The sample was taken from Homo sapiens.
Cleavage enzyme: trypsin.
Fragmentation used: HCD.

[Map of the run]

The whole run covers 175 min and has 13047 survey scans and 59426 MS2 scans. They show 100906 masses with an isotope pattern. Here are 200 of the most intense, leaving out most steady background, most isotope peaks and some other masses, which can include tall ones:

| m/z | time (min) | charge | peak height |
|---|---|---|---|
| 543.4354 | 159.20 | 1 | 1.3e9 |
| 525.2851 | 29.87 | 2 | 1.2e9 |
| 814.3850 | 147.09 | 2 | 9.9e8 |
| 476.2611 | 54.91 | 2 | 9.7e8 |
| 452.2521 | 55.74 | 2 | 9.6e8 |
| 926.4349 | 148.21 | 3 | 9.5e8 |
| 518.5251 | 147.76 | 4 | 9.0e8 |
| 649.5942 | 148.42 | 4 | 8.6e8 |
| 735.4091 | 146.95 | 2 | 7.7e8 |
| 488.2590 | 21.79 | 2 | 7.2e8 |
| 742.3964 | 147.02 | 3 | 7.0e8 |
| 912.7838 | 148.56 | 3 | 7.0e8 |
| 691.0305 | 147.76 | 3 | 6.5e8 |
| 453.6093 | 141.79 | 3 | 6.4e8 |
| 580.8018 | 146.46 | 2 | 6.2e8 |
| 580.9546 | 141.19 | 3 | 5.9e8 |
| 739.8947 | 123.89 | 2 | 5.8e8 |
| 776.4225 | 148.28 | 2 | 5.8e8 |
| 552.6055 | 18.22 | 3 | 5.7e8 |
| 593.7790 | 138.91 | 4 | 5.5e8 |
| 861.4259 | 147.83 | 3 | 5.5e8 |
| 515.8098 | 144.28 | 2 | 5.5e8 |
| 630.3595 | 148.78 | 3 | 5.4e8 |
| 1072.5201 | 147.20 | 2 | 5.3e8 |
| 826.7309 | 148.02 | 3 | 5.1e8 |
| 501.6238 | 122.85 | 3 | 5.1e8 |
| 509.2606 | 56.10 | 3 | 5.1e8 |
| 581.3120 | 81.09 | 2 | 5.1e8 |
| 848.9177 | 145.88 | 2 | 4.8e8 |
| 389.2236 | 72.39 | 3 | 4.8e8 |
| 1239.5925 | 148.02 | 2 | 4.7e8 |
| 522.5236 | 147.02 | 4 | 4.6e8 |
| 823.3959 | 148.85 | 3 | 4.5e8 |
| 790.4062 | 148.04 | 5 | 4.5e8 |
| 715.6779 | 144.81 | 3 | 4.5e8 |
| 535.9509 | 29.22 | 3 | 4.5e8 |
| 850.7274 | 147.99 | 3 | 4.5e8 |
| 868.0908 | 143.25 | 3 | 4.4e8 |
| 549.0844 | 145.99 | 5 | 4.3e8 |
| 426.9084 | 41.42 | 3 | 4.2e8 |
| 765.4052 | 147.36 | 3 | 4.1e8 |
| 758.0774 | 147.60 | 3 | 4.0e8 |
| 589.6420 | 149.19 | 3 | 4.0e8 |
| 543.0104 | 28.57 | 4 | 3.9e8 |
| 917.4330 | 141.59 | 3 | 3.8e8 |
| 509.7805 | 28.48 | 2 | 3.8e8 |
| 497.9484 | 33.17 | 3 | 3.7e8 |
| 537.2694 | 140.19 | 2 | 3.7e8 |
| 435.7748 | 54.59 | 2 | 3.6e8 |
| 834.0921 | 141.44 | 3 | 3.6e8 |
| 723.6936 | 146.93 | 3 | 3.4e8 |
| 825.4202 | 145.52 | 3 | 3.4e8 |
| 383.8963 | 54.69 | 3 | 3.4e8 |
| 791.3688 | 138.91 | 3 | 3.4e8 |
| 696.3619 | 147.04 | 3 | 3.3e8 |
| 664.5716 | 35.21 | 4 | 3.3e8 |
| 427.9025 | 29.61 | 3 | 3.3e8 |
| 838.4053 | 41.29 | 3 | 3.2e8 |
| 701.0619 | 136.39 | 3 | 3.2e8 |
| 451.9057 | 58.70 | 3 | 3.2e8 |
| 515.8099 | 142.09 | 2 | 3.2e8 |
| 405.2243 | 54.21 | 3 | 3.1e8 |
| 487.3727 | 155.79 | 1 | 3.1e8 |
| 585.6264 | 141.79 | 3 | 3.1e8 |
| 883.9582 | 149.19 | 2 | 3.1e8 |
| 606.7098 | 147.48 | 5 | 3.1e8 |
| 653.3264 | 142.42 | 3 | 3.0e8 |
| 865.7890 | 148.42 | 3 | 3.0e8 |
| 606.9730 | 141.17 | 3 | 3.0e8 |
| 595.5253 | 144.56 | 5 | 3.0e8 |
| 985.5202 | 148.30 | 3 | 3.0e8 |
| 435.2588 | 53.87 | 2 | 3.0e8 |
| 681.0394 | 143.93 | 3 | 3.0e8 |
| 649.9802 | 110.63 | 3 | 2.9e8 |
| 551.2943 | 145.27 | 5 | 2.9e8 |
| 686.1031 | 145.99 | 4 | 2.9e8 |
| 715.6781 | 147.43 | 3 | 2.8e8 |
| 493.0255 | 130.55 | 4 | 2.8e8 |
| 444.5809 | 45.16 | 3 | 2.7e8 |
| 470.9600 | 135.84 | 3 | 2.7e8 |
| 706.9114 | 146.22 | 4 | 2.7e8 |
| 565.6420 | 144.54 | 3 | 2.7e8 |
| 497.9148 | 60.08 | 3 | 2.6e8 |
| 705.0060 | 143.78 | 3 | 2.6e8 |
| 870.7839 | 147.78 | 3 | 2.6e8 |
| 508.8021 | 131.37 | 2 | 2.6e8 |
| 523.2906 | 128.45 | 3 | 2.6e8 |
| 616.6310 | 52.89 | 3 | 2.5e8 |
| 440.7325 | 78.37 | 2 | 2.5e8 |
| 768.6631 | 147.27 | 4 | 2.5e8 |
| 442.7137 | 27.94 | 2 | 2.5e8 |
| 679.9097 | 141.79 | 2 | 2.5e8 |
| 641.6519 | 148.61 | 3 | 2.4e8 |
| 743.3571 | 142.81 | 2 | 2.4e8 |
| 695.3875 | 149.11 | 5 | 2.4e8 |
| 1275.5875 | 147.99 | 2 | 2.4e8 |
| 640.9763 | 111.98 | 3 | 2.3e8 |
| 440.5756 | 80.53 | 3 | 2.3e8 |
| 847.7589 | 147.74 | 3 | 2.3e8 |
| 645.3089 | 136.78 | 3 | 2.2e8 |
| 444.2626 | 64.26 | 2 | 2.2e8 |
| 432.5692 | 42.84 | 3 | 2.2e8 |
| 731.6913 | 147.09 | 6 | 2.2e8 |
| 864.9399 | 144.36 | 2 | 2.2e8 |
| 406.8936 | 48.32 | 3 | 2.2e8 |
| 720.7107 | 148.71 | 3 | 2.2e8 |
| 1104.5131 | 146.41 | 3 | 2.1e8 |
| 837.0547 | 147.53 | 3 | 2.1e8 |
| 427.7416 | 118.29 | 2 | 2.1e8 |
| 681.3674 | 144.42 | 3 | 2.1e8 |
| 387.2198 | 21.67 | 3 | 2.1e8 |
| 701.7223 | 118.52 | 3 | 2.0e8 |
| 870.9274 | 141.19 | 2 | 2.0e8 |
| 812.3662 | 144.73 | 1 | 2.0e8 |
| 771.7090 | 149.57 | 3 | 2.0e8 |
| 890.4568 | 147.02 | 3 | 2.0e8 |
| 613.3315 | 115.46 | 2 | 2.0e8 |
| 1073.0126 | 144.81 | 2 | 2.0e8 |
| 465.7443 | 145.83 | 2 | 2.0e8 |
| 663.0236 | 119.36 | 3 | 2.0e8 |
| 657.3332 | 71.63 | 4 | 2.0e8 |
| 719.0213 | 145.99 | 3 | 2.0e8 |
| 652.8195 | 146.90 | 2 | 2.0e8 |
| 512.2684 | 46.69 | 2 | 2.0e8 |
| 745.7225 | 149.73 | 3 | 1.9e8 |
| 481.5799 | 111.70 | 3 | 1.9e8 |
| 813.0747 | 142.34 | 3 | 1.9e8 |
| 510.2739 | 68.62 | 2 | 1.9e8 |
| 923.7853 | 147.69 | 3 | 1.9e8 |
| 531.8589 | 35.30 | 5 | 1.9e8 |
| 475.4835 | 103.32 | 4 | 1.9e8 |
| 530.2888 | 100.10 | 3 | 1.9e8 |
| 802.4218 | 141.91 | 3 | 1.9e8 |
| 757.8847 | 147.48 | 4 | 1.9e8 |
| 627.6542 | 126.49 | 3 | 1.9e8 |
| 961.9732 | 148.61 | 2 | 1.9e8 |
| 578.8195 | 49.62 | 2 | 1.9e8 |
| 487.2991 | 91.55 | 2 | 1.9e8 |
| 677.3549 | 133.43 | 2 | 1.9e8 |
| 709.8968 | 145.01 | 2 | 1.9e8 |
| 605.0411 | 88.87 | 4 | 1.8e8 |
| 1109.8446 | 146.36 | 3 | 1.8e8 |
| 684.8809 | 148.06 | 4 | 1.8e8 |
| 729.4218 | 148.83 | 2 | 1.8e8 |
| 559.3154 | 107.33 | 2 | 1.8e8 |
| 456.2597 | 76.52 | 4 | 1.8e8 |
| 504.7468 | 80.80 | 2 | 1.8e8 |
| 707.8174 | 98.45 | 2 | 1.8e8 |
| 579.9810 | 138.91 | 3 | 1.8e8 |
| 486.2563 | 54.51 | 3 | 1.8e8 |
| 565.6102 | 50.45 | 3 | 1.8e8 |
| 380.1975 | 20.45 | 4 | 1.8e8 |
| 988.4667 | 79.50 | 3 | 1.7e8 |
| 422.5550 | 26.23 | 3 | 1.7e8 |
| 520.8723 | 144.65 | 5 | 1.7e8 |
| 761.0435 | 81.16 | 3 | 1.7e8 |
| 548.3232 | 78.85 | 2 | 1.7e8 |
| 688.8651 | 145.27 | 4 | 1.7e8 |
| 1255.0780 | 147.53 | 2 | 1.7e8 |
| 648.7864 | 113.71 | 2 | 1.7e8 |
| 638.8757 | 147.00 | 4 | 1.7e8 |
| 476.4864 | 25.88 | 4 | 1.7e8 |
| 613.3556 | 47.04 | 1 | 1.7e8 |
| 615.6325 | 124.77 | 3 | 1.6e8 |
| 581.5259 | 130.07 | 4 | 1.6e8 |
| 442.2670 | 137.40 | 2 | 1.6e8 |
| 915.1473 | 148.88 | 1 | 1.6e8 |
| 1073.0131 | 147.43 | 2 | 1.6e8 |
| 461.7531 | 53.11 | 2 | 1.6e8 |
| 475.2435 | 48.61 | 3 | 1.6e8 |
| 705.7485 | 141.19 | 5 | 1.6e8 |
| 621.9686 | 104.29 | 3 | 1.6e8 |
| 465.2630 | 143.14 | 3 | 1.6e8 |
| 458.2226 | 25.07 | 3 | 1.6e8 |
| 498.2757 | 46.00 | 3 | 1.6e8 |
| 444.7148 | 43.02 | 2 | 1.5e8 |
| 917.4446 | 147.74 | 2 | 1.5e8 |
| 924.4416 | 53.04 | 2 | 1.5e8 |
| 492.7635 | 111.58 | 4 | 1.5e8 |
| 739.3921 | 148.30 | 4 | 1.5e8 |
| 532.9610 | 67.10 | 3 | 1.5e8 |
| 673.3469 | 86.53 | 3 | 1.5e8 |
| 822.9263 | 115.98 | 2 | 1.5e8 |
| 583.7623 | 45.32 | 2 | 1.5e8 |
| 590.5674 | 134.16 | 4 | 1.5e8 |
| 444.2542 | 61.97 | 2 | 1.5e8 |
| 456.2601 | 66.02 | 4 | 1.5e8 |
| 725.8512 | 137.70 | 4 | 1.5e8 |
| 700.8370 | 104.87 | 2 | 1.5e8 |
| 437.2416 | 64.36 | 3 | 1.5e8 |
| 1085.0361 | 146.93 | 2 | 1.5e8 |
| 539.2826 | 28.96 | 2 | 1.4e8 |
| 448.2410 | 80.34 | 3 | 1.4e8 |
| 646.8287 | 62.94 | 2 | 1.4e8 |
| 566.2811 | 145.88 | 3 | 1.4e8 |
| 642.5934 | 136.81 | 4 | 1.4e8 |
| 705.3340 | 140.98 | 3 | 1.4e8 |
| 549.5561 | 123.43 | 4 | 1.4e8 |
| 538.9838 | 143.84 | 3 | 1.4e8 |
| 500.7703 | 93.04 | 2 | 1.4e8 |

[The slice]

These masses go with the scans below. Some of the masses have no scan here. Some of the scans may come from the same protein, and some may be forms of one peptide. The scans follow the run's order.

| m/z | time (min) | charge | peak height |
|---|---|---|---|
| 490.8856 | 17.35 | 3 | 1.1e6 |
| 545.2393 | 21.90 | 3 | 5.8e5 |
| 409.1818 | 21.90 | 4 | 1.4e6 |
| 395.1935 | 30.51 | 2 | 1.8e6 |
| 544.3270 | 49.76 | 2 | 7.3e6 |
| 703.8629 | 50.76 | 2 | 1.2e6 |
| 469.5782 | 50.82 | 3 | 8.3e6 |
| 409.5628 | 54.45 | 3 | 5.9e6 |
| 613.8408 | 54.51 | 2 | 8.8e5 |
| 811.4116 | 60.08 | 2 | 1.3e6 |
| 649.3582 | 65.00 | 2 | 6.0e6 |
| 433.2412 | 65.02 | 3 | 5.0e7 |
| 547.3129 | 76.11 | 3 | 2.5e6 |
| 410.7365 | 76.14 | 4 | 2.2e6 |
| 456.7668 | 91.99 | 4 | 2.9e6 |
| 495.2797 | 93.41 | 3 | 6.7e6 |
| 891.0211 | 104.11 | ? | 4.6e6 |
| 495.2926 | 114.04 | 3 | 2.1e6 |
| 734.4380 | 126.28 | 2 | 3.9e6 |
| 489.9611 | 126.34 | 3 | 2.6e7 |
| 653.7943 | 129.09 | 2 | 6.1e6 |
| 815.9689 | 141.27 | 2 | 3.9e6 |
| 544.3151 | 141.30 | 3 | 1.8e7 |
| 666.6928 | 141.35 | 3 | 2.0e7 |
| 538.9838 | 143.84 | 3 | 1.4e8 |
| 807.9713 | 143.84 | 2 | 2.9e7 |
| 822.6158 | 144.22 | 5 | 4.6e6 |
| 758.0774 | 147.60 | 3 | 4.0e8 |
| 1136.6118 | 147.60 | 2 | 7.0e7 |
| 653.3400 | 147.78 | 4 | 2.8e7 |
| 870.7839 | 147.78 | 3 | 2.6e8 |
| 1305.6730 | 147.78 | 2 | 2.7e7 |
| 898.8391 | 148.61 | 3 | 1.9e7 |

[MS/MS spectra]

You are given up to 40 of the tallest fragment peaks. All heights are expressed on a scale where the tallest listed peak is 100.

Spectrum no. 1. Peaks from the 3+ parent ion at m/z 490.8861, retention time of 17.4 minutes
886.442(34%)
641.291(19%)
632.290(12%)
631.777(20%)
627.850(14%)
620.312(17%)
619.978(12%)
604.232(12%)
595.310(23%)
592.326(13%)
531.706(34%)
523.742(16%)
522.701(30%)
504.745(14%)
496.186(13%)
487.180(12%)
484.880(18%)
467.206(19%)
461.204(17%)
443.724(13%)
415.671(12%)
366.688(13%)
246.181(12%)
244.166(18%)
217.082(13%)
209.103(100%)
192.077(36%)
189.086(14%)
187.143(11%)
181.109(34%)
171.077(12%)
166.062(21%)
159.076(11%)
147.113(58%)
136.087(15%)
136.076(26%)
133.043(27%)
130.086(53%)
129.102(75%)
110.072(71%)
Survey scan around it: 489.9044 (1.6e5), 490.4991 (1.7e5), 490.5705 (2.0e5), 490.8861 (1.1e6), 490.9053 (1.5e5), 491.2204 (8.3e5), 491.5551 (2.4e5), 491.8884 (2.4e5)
Top candidate: AHTDC(+57.02)PGHADYVK (prob. 0.99)
Source protein: Elongation factor Tu, mitochondrial (TUFM, P49411)
Peak assignments:
209.103,b2
129.102,y1-H2O
110.072,imm H
147.113,y1
130.086,y1-NH3
886.442,y8
531.706,b10++
181.109,a2
522.701,b10-H2O++
133.043,imm C(cam)
136.076,imm Y
595.310,y5
631.777,y11++
467.206,y12+++
484.880,precursor-H2O+++
523.742,y9++
189.086,TD-CO internal
443.724,y8++
366.688,y6++
217.082,TD internal
604.232,b11-H2O++
246.181,y2

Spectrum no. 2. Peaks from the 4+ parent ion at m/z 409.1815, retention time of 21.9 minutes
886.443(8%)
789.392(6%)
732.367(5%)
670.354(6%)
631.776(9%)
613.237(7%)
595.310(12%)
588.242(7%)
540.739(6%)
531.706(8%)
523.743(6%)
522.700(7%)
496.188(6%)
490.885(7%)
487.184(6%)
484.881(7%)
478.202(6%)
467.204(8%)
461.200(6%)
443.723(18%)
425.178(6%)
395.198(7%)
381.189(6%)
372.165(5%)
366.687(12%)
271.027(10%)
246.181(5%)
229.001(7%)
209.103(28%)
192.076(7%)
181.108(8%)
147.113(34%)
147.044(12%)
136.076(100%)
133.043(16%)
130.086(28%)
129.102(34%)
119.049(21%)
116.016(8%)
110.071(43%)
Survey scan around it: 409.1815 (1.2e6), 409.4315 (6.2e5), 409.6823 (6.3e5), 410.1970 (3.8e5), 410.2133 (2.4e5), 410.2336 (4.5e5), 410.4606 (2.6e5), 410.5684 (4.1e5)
Relative to scan 1, this peptide measures about 163.06 Da heavier. Recurring here: scan 1's y2, y5, y6++, y8, y8++, y9++, y11++ and y12+++. Shifted by that mass, divided by the ion's charge: scan 1's b2 to 372.165 (b3 here), b10++ to 613.237 (b11++ here).
Top candidate: YAHTDC(+57.02)PGHADYVK (prob. 0.99)
Source protein: Elongation factor Tu, mitochondrial (TUFM, P49411)
Peak assignments:
136.076,imm Y
110.071,imm H
129.102,y1-H2O
147.113,y1
209.103,AH internal
130.086,y1-NH3
443.723,y8++
133.043,imm C(cam)
366.687,y6++
595.310,y5
631.776,y11++
886.443,y8
181.108,AH-CO internal
467.204,y12+++
588.242,b5
613.237,b11++
395.198,y7++
490.885,y13+++
789.392,y7
523.743,y9++
478.202,PGHAD internal
425.178,AHTD internal
246.181,y2
732.367,y6
372.165,b3

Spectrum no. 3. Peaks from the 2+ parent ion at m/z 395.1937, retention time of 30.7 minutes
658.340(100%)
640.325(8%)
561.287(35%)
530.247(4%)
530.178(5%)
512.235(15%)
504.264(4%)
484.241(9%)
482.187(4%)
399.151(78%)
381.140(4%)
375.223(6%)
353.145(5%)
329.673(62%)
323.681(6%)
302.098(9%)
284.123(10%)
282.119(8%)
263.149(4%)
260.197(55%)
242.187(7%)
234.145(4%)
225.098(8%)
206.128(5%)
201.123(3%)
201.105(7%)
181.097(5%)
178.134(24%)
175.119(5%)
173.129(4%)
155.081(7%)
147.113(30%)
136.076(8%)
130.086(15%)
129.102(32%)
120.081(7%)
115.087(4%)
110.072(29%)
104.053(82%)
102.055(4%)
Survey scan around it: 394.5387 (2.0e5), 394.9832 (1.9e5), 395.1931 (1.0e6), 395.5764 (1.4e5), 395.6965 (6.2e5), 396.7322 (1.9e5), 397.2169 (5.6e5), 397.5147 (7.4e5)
Top candidate: MPGEDLK (prob. 0.99)
Source protein: Elongation factor Tu, mitochondrial (TUFM, P49411)
Peak assignments:
658.340,y6
104.053,imm M
399.151,PGED internal
329.673,y6++
260.197,y2
561.287,y5
129.102,y1-H2O
147.113,y1
130.086,y1-NH3
512.235,PGEDL internal
284.123,PGE internal
302.098,GED internal
640.325,y6-H2O
155.081,PG internal
242.187,y2-H2O
201.105,a2
375.223,y3
504.264,y4
102.055,imm E

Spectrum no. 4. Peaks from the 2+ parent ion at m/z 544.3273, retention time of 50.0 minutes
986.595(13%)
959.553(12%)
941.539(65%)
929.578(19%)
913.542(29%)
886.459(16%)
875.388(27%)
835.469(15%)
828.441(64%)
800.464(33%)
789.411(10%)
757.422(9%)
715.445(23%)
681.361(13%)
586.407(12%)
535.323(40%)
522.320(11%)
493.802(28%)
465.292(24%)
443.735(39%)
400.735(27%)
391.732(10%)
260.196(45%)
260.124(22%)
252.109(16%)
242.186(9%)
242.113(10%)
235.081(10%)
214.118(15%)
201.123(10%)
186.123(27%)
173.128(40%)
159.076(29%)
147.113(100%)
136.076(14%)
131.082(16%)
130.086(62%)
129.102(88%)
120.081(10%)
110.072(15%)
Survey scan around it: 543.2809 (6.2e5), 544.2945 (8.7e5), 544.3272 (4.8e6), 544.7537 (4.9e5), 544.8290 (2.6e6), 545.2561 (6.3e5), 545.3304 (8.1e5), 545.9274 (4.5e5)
Top candidate: TGTLERGILK (prob. 0.99)
Source protein: Elongation factor Tu, mitochondrial (TUFM, P49411)
Peak assignments:
147.113,y1
129.102,y1-H2O
941.539,b9
130.086,y1-NH3
260.196,y2
535.323,precursor-H2O++
159.076,b2
913.542,a9
493.802,y9++
465.292,y8++
715.445,y6
260.124,b3
929.578,y8
131.082,a2
986.595,y9
586.407,y5
242.113,b3-H2O
242.186,y2-H2O

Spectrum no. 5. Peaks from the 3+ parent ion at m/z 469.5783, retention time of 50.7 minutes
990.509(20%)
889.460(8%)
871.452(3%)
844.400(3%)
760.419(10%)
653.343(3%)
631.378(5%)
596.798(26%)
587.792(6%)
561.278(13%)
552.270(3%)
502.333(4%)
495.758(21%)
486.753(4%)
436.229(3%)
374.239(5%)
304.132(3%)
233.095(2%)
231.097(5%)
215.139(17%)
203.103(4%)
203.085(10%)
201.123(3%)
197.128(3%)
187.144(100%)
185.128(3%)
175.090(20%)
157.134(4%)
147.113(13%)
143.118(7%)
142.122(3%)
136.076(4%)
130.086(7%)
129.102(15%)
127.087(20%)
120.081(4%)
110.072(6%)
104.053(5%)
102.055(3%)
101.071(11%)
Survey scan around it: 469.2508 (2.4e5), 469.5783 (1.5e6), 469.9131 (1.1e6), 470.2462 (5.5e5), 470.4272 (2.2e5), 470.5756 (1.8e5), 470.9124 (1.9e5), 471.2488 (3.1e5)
Top candidate: TLAMTEEEKNIK (prob. 0.99)
Source protein: Elongation factor Tu, mitochondrial (TUFM, P49411)
Peak assignments:
187.144,a2
596.798,y10++
495.758,y8++
175.090,AM-CO internal
990.509,y8
215.139,b2
129.102,y1-H2O
561.278,y9++
147.113,y1
760.419,y6
203.085,AM internal
889.460,y7
130.086,y1-NH3
587.792,y10-H2O++
631.378,y5
231.097,TE internal
104.053,imm M
374.239,y3
486.753,y8-H2O++
502.333,y4
203.103,TE-CO internal
157.134,LA-CO internal
552.270,y9-H2O++
102.055,imm E
304.132,AMT internal
197.128,b2-H2O
185.128,LA internal
436.229,y7-H2O++
653.343,y11++
871.452,y7-H2O
233.095,MT internal

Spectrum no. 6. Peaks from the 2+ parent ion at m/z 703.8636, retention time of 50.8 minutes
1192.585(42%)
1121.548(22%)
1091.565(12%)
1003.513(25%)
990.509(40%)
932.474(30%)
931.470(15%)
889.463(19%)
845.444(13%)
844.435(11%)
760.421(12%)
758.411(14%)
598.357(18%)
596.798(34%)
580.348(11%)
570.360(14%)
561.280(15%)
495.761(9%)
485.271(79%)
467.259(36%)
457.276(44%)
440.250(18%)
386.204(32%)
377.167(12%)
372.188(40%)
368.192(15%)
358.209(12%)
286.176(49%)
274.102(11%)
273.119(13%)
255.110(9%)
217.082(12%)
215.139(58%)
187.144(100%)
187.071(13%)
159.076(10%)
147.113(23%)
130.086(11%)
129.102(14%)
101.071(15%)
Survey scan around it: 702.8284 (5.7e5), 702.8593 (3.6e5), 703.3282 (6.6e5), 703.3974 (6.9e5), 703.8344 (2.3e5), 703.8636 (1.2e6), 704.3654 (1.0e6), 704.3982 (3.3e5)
The same neutral mass as scan 5, at another charge and at about the same time. The peaks in common include scan 5's b2, y1, y6, y7, y8, y8++, y9++ and y10++.
Top candidate: TLAMTEEEKNIK (prob. 0.99)
Source protein: Elongation factor Tu, mitochondrial (TUFM, P49411)
Peak assignments:
187.144,a2
485.271,EKNI internal
215.139,b2
286.176,b3
1192.585,y10
990.509,y8
372.188,EKN internal
596.798,y10++
147.113,y1
1121.548,y9
889.463,y7
561.280,y9++
129.102,y1-H2O
760.421,y6
130.086,y1-NH3
495.761,y8++

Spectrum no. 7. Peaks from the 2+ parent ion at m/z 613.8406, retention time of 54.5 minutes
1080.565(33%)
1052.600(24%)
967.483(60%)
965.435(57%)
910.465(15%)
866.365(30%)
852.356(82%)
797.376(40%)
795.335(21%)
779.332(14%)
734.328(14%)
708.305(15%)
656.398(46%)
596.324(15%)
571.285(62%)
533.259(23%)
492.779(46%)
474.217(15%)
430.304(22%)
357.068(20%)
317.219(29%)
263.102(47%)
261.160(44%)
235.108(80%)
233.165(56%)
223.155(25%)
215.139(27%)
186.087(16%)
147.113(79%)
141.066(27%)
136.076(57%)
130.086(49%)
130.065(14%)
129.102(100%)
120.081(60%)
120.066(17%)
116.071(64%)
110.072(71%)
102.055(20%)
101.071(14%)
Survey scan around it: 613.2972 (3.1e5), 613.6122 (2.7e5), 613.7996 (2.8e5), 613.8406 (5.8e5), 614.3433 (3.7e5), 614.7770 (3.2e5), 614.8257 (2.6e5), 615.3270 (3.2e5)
Top candidate: LEGRDPELGLK (prob. 0.99)
Source protein: Elongation factor Tu, mitochondrial (TUFM, P49411)
Peak assignments:
129.102,y1-H2O
147.113,y1
571.285,b5
967.483,b9
130.086,y1-NH3
656.398,y6
492.779,y9++
797.376,b7
1080.565,b10
317.219,y3
215.139,a2
430.304,y4
102.055,imm E
910.465,b8

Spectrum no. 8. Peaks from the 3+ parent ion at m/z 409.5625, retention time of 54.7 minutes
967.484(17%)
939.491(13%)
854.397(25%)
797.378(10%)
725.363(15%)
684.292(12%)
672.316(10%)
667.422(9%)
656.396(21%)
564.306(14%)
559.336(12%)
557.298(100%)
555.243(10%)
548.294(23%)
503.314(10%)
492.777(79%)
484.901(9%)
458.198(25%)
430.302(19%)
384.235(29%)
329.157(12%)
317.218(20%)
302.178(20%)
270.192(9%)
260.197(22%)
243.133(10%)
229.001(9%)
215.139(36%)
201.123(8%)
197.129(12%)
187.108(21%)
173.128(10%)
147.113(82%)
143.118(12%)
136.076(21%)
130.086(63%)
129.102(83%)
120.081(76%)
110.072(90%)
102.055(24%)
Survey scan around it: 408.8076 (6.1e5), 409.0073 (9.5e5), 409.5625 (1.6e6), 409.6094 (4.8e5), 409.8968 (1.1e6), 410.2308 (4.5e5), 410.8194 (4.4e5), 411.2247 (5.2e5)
The same neutral mass as scan 7, at another charge and at about the same time. Recurring here: that scan's b7, b9, y1, y3, y4, y6 and y9++.
Top candidate: LEGRDPELGLK (prob. 0.99)
Source protein: Elongation factor Tu, mitochondrial (TUFM, P49411)
Peak assignments:
557.298,y10++
129.102,y1-H2O
147.113,y1
492.777,y9++
130.086,y1-NH3
215.139,a2
458.198,EGRD internal
102.055,imm E
548.294,y10-H2O++
260.197,y2
656.396,y6
317.218,y3
430.302,y4
967.484,b9
939.491,a9
329.157,GRD internal
797.378,b7
243.133,b2

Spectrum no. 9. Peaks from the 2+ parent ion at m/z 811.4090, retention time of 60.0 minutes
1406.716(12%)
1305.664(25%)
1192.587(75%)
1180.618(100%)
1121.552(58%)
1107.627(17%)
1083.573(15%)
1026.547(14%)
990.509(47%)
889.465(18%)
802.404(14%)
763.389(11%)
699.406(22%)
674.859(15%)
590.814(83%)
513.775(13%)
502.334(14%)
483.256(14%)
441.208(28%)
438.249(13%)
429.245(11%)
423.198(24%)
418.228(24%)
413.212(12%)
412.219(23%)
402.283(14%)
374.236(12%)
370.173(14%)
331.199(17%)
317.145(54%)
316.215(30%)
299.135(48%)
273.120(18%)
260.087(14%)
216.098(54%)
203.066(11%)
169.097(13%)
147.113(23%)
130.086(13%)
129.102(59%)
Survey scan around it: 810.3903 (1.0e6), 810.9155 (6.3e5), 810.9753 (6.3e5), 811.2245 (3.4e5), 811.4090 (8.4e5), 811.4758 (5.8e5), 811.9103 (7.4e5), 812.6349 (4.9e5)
Compared with scan 5, this peptide measures about 215.09 Da heavier. Shared peaks include that scan's y1, y3, y4, y7 and y8.
Top candidate: TNTLAMTEEEKNIK (prob. 0.99)
Source protein: Elongation factor Tu, mitochondrial (TUFM, P49411)
Peak assignments:
1192.587,y10
129.102,y1-H2O
1121.552,y9
317.145,b3
216.098,b2
299.135,b3-H2O
990.509,y8
1305.664,y11
412.219,b4-H2O
147.113,y1
889.465,y7
502.334,y4
483.256,b5-H2O
802.404,precursor-H2O++
130.086,y1-NH3
374.236,y3
1406.716,y12

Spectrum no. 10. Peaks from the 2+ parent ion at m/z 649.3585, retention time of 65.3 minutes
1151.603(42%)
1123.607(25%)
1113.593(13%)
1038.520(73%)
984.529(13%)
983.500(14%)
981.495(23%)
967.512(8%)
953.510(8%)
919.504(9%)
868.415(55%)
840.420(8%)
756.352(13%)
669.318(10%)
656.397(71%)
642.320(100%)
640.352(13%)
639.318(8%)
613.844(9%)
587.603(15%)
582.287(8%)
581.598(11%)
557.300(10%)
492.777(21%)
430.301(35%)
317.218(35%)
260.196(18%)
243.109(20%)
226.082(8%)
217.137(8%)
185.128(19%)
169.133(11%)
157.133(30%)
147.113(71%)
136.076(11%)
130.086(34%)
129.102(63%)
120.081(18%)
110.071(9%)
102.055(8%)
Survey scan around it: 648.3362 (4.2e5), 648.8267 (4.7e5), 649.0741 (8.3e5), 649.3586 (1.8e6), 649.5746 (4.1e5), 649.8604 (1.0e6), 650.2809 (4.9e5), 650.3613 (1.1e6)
Relative to scan 7, this peptide measures about 71.04 Da heavier. The peaks in common include that scan's y1, y3, y4, y6 and y9++. Shifted by that mass: that scan's b5 to 642.320 (b6 here), b7 to 868.415 (b8 here), b8 to 981.495 (b9 here), b9 to 1038.520 (b10 here), b10 to 1151.603 (b11 here).
Top candidate: ALEGRDPELGLK (prob. 0.99)
Source protein: Elongation factor Tu, mitochondrial (TUFM, P49411)
Peak assignments:
642.320,b6
1038.520,b10
656.397,y6
147.113,y1
129.102,y1-H2O
868.415,b8
1151.603,b11
317.218,y3
430.301,y4
130.086,y1-NH3
157.133,a2
1123.607,a11
981.495,b9
492.777,y9++
185.128,b2
260.196,y2
1113.593,y10
640.352,precursor-H2O++
557.300,y10++
613.844,y11++
840.420,a8
102.055,imm E
953.510,a9
967.512,y9-NH3

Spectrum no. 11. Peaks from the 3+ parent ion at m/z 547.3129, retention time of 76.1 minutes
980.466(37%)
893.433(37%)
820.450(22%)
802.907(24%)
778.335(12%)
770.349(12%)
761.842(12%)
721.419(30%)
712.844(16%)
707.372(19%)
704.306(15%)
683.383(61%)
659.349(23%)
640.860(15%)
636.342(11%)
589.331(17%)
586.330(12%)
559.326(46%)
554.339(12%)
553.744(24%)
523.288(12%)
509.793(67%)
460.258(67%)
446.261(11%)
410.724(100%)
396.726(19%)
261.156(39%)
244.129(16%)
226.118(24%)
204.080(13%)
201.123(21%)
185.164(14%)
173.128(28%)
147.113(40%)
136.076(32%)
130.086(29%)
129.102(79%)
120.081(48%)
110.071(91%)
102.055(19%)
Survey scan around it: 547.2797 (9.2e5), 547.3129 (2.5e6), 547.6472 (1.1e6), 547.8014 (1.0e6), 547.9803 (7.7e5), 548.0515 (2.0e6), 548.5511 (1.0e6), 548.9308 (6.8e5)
Top candidate: RQIGVEHVVVYVNK (prob. 0.99)
Source protein: Elongation factor Tu, mitochondrial (TUFM, P49411)
Peak assignments:
410.724,b7++
110.071,imm H
129.102,y1-H2O
460.258,b8++
509.793,b9++
683.383,b6
559.326,b10++
147.113,y1
261.156,y2
136.076,imm Y
721.419,y6
130.086,y1-NH3
820.450,b7
102.055,imm E
244.129,y2-NH3
640.860,b11++
523.288,y4
554.339,b5

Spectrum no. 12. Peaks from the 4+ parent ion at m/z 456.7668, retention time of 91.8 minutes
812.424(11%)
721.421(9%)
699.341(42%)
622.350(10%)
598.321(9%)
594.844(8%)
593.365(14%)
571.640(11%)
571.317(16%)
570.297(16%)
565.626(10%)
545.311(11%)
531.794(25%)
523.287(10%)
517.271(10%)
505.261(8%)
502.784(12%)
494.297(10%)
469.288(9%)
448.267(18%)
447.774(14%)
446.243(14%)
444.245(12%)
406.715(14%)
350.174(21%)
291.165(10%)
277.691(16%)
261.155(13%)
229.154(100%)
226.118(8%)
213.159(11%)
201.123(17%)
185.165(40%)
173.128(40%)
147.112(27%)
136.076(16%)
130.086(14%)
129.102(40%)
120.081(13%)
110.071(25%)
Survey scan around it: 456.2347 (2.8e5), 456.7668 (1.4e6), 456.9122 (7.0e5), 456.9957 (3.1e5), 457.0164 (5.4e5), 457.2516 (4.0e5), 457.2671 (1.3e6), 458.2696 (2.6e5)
Relative to scan 11, the neutral mass is about 184.12 Da heavier. Recurring here: scan 11's y1, y2, y4 and y6. Moved by the same mass, divided by the ion's charge: scan 11's b7++ to 502.784 (b9++ here).
Top candidate: LARQIGVEHVVVYVNK (prob. 0.90)
Source protein: Elongation factor Tu, mitochondrial (TUFM, P49411)
Peak assignments:
129.102,y1-H2O
147.112,y1
110.071,imm H
136.076,imm Y
130.086,y1-NH3
261.155,y2
502.784,b9++
523.287,y4
622.350,y5
721.421,y6
469.288,b4

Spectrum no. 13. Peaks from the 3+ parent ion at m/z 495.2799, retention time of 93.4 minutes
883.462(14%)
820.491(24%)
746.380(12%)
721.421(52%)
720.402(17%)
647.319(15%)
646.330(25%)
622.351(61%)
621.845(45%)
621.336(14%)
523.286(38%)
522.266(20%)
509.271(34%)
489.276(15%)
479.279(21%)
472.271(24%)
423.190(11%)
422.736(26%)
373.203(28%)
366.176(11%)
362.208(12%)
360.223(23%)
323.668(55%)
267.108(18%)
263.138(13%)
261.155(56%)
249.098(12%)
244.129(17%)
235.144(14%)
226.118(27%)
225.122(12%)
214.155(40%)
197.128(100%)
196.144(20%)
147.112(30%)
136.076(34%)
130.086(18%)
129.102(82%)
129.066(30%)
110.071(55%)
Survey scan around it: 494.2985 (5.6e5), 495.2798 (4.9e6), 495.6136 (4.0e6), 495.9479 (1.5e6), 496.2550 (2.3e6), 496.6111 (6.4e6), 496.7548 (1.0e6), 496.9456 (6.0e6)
Against scan 11, this peptide measures about 156.10 Da lighter. Recurring here: that scan's y1, y2, y4 and y6.
Top candidate: QIGVEHVVVYVNK (prob. 0.99)
Source protein: Elongation factor Tu, mitochondrial (TUFM, P49411)
Peak assignments:
129.102,y1-H2O
622.351,y5
261.155,y2
323.668,b6-H2O++
110.071,imm H
721.421,y6
621.845,y11++
214.155,a2
523.286,y4
509.271,b5-H2O
136.076,imm Y
147.112,y1
373.203,b7-H2O++
422.736,b8-H2O++
646.330,b6-H2O
472.271,b9-H2O++
820.491,y7
360.223,y3
479.279,y8++
130.086,y1-NH3
267.108,EH internal
244.129,y2-NH3
647.319,b6-NH3
489.276,precursor-H2O+++
235.144,VY-CO internal
263.138,VY internal
225.122,b2-NH3
746.380,b7-NH3
249.098,EH-H2O internal
362.208,VVY internal
366.176,VEH internal

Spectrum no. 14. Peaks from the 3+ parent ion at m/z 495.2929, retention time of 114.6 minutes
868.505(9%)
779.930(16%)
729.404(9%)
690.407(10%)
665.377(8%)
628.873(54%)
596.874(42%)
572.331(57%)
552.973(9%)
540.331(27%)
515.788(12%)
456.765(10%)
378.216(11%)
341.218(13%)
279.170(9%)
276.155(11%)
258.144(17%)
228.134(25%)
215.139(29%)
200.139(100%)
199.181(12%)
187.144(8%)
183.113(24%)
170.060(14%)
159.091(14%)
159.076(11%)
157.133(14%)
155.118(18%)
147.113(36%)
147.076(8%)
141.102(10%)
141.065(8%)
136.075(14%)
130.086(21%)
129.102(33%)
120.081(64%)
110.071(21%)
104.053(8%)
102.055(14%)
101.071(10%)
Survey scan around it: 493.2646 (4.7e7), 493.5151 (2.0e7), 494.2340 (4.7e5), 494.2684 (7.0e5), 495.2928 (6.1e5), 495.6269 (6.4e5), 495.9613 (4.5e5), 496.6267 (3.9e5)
Top candidate: NLILRQPM(+15.99)ILEK (prob. 0.75); or NLILRQP(+15.99)MILEK (prob. 0.15)
Source protein: Elongation factor Tu, mitochondrial (TUFM, P49411)
Peak assignments (first sequence):
200.139,a2
572.331,y9++
628.873,y10++
596.874,y10-CH4SO++
147.113,y1
129.102,y1-H2O
540.331,y9-CH4SO++
228.134,b2
130.086,y1-NH3
258.144,y2-H2O
102.055,imm E
341.218,b3
515.788,y8++
276.155,y2
101.071,imm Q
104.053,imm M

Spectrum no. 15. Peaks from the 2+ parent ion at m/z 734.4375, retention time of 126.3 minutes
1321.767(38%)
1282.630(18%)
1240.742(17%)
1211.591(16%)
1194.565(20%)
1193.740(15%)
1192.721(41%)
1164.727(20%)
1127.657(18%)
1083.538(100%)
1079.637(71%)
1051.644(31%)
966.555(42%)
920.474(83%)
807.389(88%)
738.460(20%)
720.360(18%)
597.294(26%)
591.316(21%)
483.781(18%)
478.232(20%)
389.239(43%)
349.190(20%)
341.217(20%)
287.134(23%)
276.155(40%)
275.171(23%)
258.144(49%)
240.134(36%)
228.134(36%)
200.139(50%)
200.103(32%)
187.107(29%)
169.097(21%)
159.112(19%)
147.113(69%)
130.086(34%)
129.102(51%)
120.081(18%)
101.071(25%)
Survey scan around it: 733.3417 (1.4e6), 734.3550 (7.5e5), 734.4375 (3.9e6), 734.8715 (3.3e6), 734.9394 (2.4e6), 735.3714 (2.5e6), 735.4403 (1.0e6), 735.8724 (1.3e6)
Top candidate: NLILRQPMILEK (prob. 0.99)
Source protein: Elongation factor Tu, mitochondrial (TUFM, P49411)
Peak assignments:
1079.637,b9
147.113,y1
129.102,y1-H2O
200.139,a2
258.144,y2-H2O
389.239,y3
966.555,b8
1192.721,b10
276.155,y2
1321.767,b11
228.134,b2
130.086,y1-NH3
1051.644,a9
101.071,imm Q
341.217,b3
738.460,b6
1164.727,a10
483.781,b8++
1127.657,y9
1240.742,y10

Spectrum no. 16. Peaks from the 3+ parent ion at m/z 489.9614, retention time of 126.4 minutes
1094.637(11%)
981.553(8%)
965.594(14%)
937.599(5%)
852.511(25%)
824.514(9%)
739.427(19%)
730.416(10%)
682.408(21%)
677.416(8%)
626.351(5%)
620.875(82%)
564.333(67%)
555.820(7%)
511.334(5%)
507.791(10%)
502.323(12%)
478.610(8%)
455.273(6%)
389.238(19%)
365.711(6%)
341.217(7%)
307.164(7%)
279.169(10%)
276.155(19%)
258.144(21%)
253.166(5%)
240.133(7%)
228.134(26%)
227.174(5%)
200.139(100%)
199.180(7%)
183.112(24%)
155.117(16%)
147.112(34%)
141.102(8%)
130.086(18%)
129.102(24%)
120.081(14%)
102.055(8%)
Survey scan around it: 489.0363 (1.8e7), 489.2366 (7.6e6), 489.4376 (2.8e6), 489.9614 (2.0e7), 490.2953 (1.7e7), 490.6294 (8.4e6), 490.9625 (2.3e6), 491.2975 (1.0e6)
Same neutral mass as scan 15, at another charge and at about the same time. The peaks in common include scan 15's b2, b3, y1, y2 and y3.
Top candidate: NLILRQPMILEK (prob. 0.99)
Source protein: Elongation factor Tu, mitochondrial (TUFM, P49411)
Peak assignments:
200.139,a2
620.875,y10++
564.333,y9++
147.112,y1
228.134,b2
129.102,y1-H2O
258.144,y2-H2O
389.238,y3
276.155,y2
130.086,y1-NH3
502.323,y4
730.416,y6
507.791,y8++
102.055,imm E
677.416,y11++
199.180,LI-CO internal
341.217,b3
555.820,y9-NH3++
365.711,y6++
227.174,LI internal
511.334,ILRQ internal

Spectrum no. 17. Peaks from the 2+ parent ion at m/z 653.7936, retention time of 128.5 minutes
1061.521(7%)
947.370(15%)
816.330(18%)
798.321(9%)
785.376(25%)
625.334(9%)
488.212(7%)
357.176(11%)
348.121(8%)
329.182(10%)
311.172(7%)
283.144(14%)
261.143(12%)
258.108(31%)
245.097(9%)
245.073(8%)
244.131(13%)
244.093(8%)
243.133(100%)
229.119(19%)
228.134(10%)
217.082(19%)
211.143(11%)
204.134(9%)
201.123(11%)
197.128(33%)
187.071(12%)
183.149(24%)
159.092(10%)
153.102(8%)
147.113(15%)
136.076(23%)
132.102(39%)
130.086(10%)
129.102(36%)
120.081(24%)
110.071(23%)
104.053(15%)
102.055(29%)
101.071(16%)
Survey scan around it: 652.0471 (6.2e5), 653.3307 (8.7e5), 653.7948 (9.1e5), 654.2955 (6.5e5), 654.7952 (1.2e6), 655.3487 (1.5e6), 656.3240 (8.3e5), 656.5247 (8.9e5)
Top candidate: ADAVQDSEMVEL (prob. 0.99)
Source protein: Elongation factor Tu, mitochondrial (TUFM, P49411)
Peak assignments:
243.133,y2-H2O
132.102,y1
258.108,b3
102.055,imm E
816.330,b8
101.071,imm Q
104.053,imm M
947.370,b9
187.071,b2
261.143,y2
357.176,b4
329.182,a4
798.321,b8-H2O
348.121,SEM internal

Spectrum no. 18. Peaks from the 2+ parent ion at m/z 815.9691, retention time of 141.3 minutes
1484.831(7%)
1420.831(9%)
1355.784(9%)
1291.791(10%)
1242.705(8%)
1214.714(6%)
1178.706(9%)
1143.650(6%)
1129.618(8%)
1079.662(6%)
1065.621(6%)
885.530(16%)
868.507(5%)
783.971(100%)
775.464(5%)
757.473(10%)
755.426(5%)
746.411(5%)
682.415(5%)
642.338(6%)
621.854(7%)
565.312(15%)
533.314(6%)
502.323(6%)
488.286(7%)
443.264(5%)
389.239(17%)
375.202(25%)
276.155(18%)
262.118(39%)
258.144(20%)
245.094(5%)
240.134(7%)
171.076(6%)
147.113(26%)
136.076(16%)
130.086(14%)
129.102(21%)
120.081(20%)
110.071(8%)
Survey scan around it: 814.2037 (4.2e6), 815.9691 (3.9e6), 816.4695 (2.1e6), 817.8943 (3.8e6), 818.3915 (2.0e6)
Against scan 16, the neutral mass is about 163.06 Da heavier. Recurring here: scan 16's y1, y2, y3 and y4.
Top candidate: FNLILRQPM(+15.99)ILEK (prob. 0.99)
Source protein: Elongation factor Tu, mitochondrial (TUFM, P49411)
Peak assignments:
783.971,precursor-CH4SO++
262.118,b2
147.113,y1
375.202,b3
129.102,y1-H2O
120.081,imm F
258.144,y2-H2O
276.155,y2
389.239,y3
885.530,b7
565.312,b9++
130.086,y1-NH3
757.473,b6
1291.791,b11-CH4SO
1420.831,b12-CH4SO
1178.706,b10-CH4SO
1355.784,b11
1242.705,b10
1129.618,b9
621.854,b10++
1484.831,b12
488.286,b4
1214.714,a10
502.323,y4
1079.662,y9-CH4SO
1065.621,b9-CH4SO
1143.650,y9
868.507,b7-NH3
682.415,y6-CH4SO
245.094,b2-NH3
746.411,y6
443.264,b7++

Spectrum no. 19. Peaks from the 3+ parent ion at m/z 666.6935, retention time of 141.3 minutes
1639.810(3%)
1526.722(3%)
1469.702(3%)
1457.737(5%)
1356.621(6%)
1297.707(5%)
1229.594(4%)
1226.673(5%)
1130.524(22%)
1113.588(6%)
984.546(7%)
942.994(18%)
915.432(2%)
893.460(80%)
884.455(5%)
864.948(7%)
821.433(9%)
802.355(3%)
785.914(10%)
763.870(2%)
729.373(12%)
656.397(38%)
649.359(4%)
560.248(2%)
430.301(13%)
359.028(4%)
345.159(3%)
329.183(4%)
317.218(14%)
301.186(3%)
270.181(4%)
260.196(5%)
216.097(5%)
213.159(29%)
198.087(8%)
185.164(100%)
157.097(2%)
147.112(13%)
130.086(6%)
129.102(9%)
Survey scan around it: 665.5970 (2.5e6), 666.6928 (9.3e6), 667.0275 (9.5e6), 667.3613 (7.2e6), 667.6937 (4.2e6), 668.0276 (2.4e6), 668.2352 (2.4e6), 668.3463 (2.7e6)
Relative to scan 10, the neutral mass is about 700.36 Da heavier. Shared peaks include that scan's y1, y2, y3, y4, y6 and y10.
Top candidate: IVGSALC(+57.02)ALEGRDPELGLK (prob. 0.99)
Source protein: Elongation factor Tu, mitochondrial (TUFM, P49411)
Peak assignments:
185.164,a2
893.460,y17++
656.397,y6
213.159,b2
942.994,y18++
317.218,y3
430.301,y4
147.112,y1
729.373,y13++
785.914,y14++
129.102,y1-H2O
821.433,y15++
198.087,GSA-H2O internal
984.546,y9
864.948,y16++
130.086,y1-NH3
1113.588,y10
1457.737,y13
1297.707,y12
260.196,y2
216.097,GSA internal
1226.673,y11
884.455,y17-H2O++
329.183,GSAL internal
270.181,b3
649.359,y12++
345.159,ALC(+57.02) internal
157.097,VG internal

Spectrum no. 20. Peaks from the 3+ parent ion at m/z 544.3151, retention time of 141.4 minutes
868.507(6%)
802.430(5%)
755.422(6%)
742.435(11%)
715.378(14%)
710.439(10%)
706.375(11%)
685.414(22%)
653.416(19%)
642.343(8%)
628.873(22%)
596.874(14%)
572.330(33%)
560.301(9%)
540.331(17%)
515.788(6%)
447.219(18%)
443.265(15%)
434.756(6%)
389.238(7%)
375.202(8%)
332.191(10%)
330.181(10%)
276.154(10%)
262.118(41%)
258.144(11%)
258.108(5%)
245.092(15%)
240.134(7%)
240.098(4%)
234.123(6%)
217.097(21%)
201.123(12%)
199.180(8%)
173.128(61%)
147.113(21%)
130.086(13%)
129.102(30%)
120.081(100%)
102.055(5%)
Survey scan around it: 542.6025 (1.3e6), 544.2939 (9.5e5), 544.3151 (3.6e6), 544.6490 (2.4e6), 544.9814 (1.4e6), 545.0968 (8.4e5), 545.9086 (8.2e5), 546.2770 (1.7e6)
Same neutral mass as scan 18, in a different charge state and at about the same time. Recurring here: scan 18's b2, b3, b7++, y1, y2 and y3.
Top candidate: FNLILRQPM(+15.99)ILEK (prob. 0.99)
Source protein: Elongation factor Tu, mitochondrial (TUFM, P49411)
Peak assignments:
120.081,imm F
262.118,b2
572.330,y9++
129.102,y1-H2O
685.414,y11++
628.873,y10++
147.113,y1
653.416,y11-CH4SO++
540.331,y9-CH4SO++
245.092,b2-NH3
443.265,b7++
596.874,y10-CH4SO++
130.086,y1-NH3
258.144,y2-H2O
742.435,y12++
710.439,y12-CH4SO++
276.154,y2
375.202,b3
389.238,y3
868.507,b7-NH3
234.123,a2
434.756,b7-NH3++
515.788,y8++
102.055,imm E

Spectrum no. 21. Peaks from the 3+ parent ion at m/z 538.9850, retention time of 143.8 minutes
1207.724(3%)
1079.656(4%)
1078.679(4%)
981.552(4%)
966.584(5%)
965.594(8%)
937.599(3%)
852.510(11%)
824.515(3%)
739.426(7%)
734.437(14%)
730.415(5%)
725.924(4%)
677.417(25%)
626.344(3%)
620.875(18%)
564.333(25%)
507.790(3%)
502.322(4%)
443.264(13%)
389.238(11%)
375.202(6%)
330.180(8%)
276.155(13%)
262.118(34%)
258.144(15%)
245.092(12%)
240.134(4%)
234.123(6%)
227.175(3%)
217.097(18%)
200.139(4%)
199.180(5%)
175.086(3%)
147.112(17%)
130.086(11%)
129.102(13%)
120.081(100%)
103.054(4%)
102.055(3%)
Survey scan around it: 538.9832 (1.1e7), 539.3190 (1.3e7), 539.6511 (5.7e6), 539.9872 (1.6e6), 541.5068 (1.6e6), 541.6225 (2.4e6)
Against scan 20, this peptide measures about 15.99 Da lighter. Recurring here: that scan's b2, b3, b7++, y1, y2 and y3. Moved by the same mass, divided by the ion's charge: scan 20's y8++ to 507.790, y9++ to 564.333, y10++ to 620.875, y11++ to 677.417, y12++ to 734.437.
Top candidate: FNLILRQPMILEK (prob. 0.99)
Source protein: Elongation factor Tu, mitochondrial (TUFM, P49411)
Peak assignments:
120.081,imm F
262.118,b2
677.417,y11++
564.333,y9++
620.875,y10++
147.112,y1
258.144,y2-H2O
734.437,y12++
129.102,y1-H2O
276.155,y2
443.264,b7++
245.092,b2-NH3
130.086,y1-NH3
389.238,y3
375.202,b3
234.123,a2
730.415,y6
199.180,LI-CO internal
502.322,y4
507.790,y8++
227.175,LI internal
102.055,imm E

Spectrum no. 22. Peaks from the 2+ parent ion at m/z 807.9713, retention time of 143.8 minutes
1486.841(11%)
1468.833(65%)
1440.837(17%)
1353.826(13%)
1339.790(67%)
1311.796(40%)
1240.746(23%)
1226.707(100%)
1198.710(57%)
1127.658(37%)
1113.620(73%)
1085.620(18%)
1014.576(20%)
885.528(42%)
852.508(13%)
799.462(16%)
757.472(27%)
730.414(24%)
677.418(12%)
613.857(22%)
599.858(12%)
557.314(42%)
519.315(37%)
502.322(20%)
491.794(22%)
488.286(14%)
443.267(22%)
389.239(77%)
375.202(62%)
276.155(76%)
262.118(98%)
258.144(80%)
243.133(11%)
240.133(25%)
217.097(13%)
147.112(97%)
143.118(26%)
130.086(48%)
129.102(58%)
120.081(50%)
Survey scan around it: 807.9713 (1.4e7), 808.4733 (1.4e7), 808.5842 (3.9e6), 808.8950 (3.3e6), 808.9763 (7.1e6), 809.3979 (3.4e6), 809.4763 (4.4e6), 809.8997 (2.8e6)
Same neutral mass as scan 21, at another charge and at about the same time. Shared peaks include scan 21's b3, b7++, y1, y2, y3, y4, y6 and y11++.
Top candidate: FNLILRQPMILEK (prob. 0.99)
Source protein: Elongation factor Tu, mitochondrial (TUFM, P49411)
Peak assignments:
1226.707,b10
262.118,b2
147.112,y1
258.144,y2-H2O
389.239,y3
276.155,y2
1113.620,b9
1339.790,b11
1468.833,b12
375.202,b3
129.102,y1-H2O
1198.710,a10
120.081,imm F
130.086,y1-NH3
885.528,b7
557.314,b9++
1311.796,a11
1127.658,y9
757.472,b6
730.414,y6
1240.746,y10
613.857,b10++
443.267,b7++
491.794,b8++
1014.576,y8
502.322,y4
1085.620,a9
1440.837,a12
799.462,precursor-NH3++
488.286,b4
1353.826,y11
677.418,y11++
243.133,LE internal

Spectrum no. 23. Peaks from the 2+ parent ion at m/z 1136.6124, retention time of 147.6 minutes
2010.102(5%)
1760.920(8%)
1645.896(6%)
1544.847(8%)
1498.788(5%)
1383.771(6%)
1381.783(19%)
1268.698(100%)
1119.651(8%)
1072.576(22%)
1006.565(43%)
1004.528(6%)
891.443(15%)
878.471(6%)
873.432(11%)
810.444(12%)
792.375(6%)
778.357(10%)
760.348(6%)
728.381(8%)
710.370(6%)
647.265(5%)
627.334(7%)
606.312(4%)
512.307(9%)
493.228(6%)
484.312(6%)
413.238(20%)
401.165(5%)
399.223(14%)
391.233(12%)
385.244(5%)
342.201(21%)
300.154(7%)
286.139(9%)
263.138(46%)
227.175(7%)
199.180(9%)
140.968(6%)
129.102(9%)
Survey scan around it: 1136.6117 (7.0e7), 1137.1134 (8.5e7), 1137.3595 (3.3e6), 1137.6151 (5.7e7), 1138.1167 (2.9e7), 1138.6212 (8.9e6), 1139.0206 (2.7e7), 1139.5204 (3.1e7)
Top candidate: LLDAVDTYIPVPARDLEKPF (prob. 0.99)
Source protein: Elongation factor Tu, mitochondrial (TUFM, P49411)
Peak assignments:
1268.698,y11
263.138,y2
1072.576,y9
342.201,b3
413.238,b4
1381.783,y12
891.443,b8
399.223,LDAV internal
391.233,y3
873.432,b8-H2O
286.139,DAV internal
199.180,a2
512.307,b5
1544.847,y13
1760.920,y15
728.381,b7
227.175,b2
300.154,LDA internal
627.334,b6
484.312,a5
493.228,DTYI internal
710.370,b7-H2O
1004.528,b9
1645.896,y14
385.244,a4
401.165,DAVD internal
2010.102,b18

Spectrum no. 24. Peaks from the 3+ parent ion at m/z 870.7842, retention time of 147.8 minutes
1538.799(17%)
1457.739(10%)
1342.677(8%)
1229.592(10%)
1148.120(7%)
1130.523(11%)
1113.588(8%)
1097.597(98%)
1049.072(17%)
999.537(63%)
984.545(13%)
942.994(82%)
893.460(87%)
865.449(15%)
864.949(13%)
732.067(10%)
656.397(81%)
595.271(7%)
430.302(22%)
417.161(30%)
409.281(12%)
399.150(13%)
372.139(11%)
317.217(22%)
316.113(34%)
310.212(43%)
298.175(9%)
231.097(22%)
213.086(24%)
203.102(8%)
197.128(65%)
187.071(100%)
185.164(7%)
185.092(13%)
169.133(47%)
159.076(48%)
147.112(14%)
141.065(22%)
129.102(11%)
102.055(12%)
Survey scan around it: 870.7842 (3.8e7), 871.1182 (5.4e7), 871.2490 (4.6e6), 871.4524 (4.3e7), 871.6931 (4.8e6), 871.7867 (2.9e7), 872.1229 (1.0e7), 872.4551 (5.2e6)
Compared with scan 19, this peptide measures about 612.27 Da heavier. The peaks in common include that scan's y4, y6, y9, y10, y13, y16++, y17++ and y18++.
Top candidate: GEETPVIVGSALC(+57.02)ALEGRDPELGLK (prob. 0.99)
Source protein: Elongation factor Tu, mitochondrial (TUFM, P49411)
Peak assignments:
187.071,b2
1097.597,y21++
893.460,y17++
942.994,y18++
656.397,y6
197.128,PV internal
999.537,y19++
159.076,a2
169.133,PV-CO internal
310.212,PVI internal
316.113,b3
417.161,b4
213.086,DP internal
430.302,y4
231.097,ET internal
317.217,y3
1049.072,y20++
865.449,y16++ 13C
147.112,y1
984.545,y9
864.949,y16++
399.150,b4-H2O
185.092,DP-CO internal
102.055,imm E
409.281,PVIV internal
129.102,y1-H2O
1457.739,y13
298.175,TPV internal
1113.588,y10
203.102,ET-CO internal
1148.120,y22++
595.271,b6-H2O

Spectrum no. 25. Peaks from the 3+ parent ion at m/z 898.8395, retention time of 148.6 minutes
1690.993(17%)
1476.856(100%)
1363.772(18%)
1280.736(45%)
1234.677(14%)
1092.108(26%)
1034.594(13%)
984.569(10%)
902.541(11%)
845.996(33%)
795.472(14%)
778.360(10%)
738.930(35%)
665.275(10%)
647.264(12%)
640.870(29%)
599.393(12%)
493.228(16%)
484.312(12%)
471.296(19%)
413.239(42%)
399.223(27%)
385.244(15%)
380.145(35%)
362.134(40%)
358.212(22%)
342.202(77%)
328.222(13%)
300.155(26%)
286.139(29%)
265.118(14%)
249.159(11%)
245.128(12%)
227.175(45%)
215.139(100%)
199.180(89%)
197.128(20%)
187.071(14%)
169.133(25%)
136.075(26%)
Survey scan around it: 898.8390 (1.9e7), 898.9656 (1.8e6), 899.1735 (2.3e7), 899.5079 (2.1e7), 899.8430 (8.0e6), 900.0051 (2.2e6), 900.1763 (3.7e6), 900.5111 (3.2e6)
Relative to scan 23, the neutral mass is about 422.29 Da heavier. The peaks in common include that scan's b2, b3 and b4. Moved by the same mass: scan 23's y11 to 1690.993 (y15 here).
Top candidate: LLDAVDTYIPVPARDLEKPFLLPV (prob. 0.90)
Source protein: Elongation factor Tu, mitochondrial (TUFM, P49411)
Peak assignments:
1476.856,y13-H2O
215.139,y2
199.180,a2
342.202,b3
227.175,b2
413.239,b4
362.134,DTY-H2O internal
738.930,y13-H2O++
380.145,DTY internal
845.996,y15++
286.139,DAV internal
399.223,LDAV internal
1092.108,y19++
136.075,imm Y
300.155,LDA internal
358.212,PFL internal
197.128,y2-H2O
471.296,PFLL internal
1690.993,y15
493.228,DTYI internal
385.244,a4
1234.677,y22++
265.118,TY internal
187.071,DA internal
1034.594,y18++
328.222,y3
245.128,PF internal
902.541,y16++

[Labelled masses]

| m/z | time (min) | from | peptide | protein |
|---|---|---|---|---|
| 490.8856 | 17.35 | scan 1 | AHTDC(+57.02)PGHADYVK | TUFM |
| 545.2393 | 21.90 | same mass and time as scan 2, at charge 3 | YAHTDC(+57.02)PGHADYVK | TUFM |
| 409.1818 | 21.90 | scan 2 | YAHTDC(+57.02)PGHADYVK | TUFM |
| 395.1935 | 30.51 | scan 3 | MPGEDLK | TUFM |
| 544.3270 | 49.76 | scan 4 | TGTLERGILK | TUFM |
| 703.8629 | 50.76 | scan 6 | TLAMTEEEKNIK | TUFM |
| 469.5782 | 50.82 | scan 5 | TLAMTEEEKNIK | TUFM |
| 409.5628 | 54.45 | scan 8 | LEGRDPELGLK | TUFM |
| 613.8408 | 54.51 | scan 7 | LEGRDPELGLK | TUFM |
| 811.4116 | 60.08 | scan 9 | TNTLAMTEEEKNIK | TUFM |
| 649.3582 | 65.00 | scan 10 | ALEGRDPELGLK | TUFM |
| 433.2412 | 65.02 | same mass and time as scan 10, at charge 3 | ALEGRDPELGLK | TUFM |
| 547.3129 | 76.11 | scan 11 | RQIGVEHVVVYVNK | TUFM |
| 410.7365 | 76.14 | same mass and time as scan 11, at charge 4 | RQIGVEHVVVYVNK | TUFM |
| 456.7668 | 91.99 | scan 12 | LARQIGVEHVVVYVNK | TUFM |
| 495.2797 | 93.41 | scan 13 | QIGVEHVVVYVNK | TUFM |
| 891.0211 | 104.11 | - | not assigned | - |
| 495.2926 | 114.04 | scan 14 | NLILRQPM(+15.99)ILEK (site uncertain) | TUFM |
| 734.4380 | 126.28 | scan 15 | NLILRQPMILEK | TUFM |
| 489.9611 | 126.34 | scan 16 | NLILRQPMILEK | TUFM |
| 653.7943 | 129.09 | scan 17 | ADAVQDSEMVEL | TUFM |
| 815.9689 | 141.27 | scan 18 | FNLILRQPM(+15.99)ILEK | TUFM |
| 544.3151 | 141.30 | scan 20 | FNLILRQPM(+15.99)ILEK | TUFM |
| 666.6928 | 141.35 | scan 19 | IVGSALC(+57.02)ALEGRDPELGLK | TUFM |
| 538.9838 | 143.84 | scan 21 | FNLILRQPMILEK | TUFM |
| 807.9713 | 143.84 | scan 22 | FNLILRQPMILEK | TUFM |
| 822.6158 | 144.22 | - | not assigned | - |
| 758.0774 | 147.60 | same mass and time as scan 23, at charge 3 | LLDAVDTYIPVPARDLEKPF | TUFM |
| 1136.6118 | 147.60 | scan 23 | LLDAVDTYIPVPARDLEKPF | TUFM |
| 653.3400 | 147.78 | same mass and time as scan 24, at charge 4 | GEETPVIVGSALC(+57.02)ALEGRDPELGLK | TUFM |
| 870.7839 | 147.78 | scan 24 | GEETPVIVGSALC(+57.02)ALEGRDPELGLK | TUFM |
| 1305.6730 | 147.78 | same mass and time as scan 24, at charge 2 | GEETPVIVGSALC(+57.02)ALEGRDPELGLK | TUFM |
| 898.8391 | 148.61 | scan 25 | LLDAVDTYIPVPARDLEKPFLLPV | TUFM |

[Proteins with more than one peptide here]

- Scans 1, 2, 3, 4, 5, 6, 7, 8, 9, 10, 11, 12, 13, 14, 15, 16, 17, 18, 19, 20, 21, 22, 23, 24 and 25: 18 peptides of Elongation factor Tu, mitochondrial (TUFM, P49411). These scans cover residues 125-138, 170-197, 213-237, 242-265, 279-288, 402-421 and 440-453 of its 455 residues.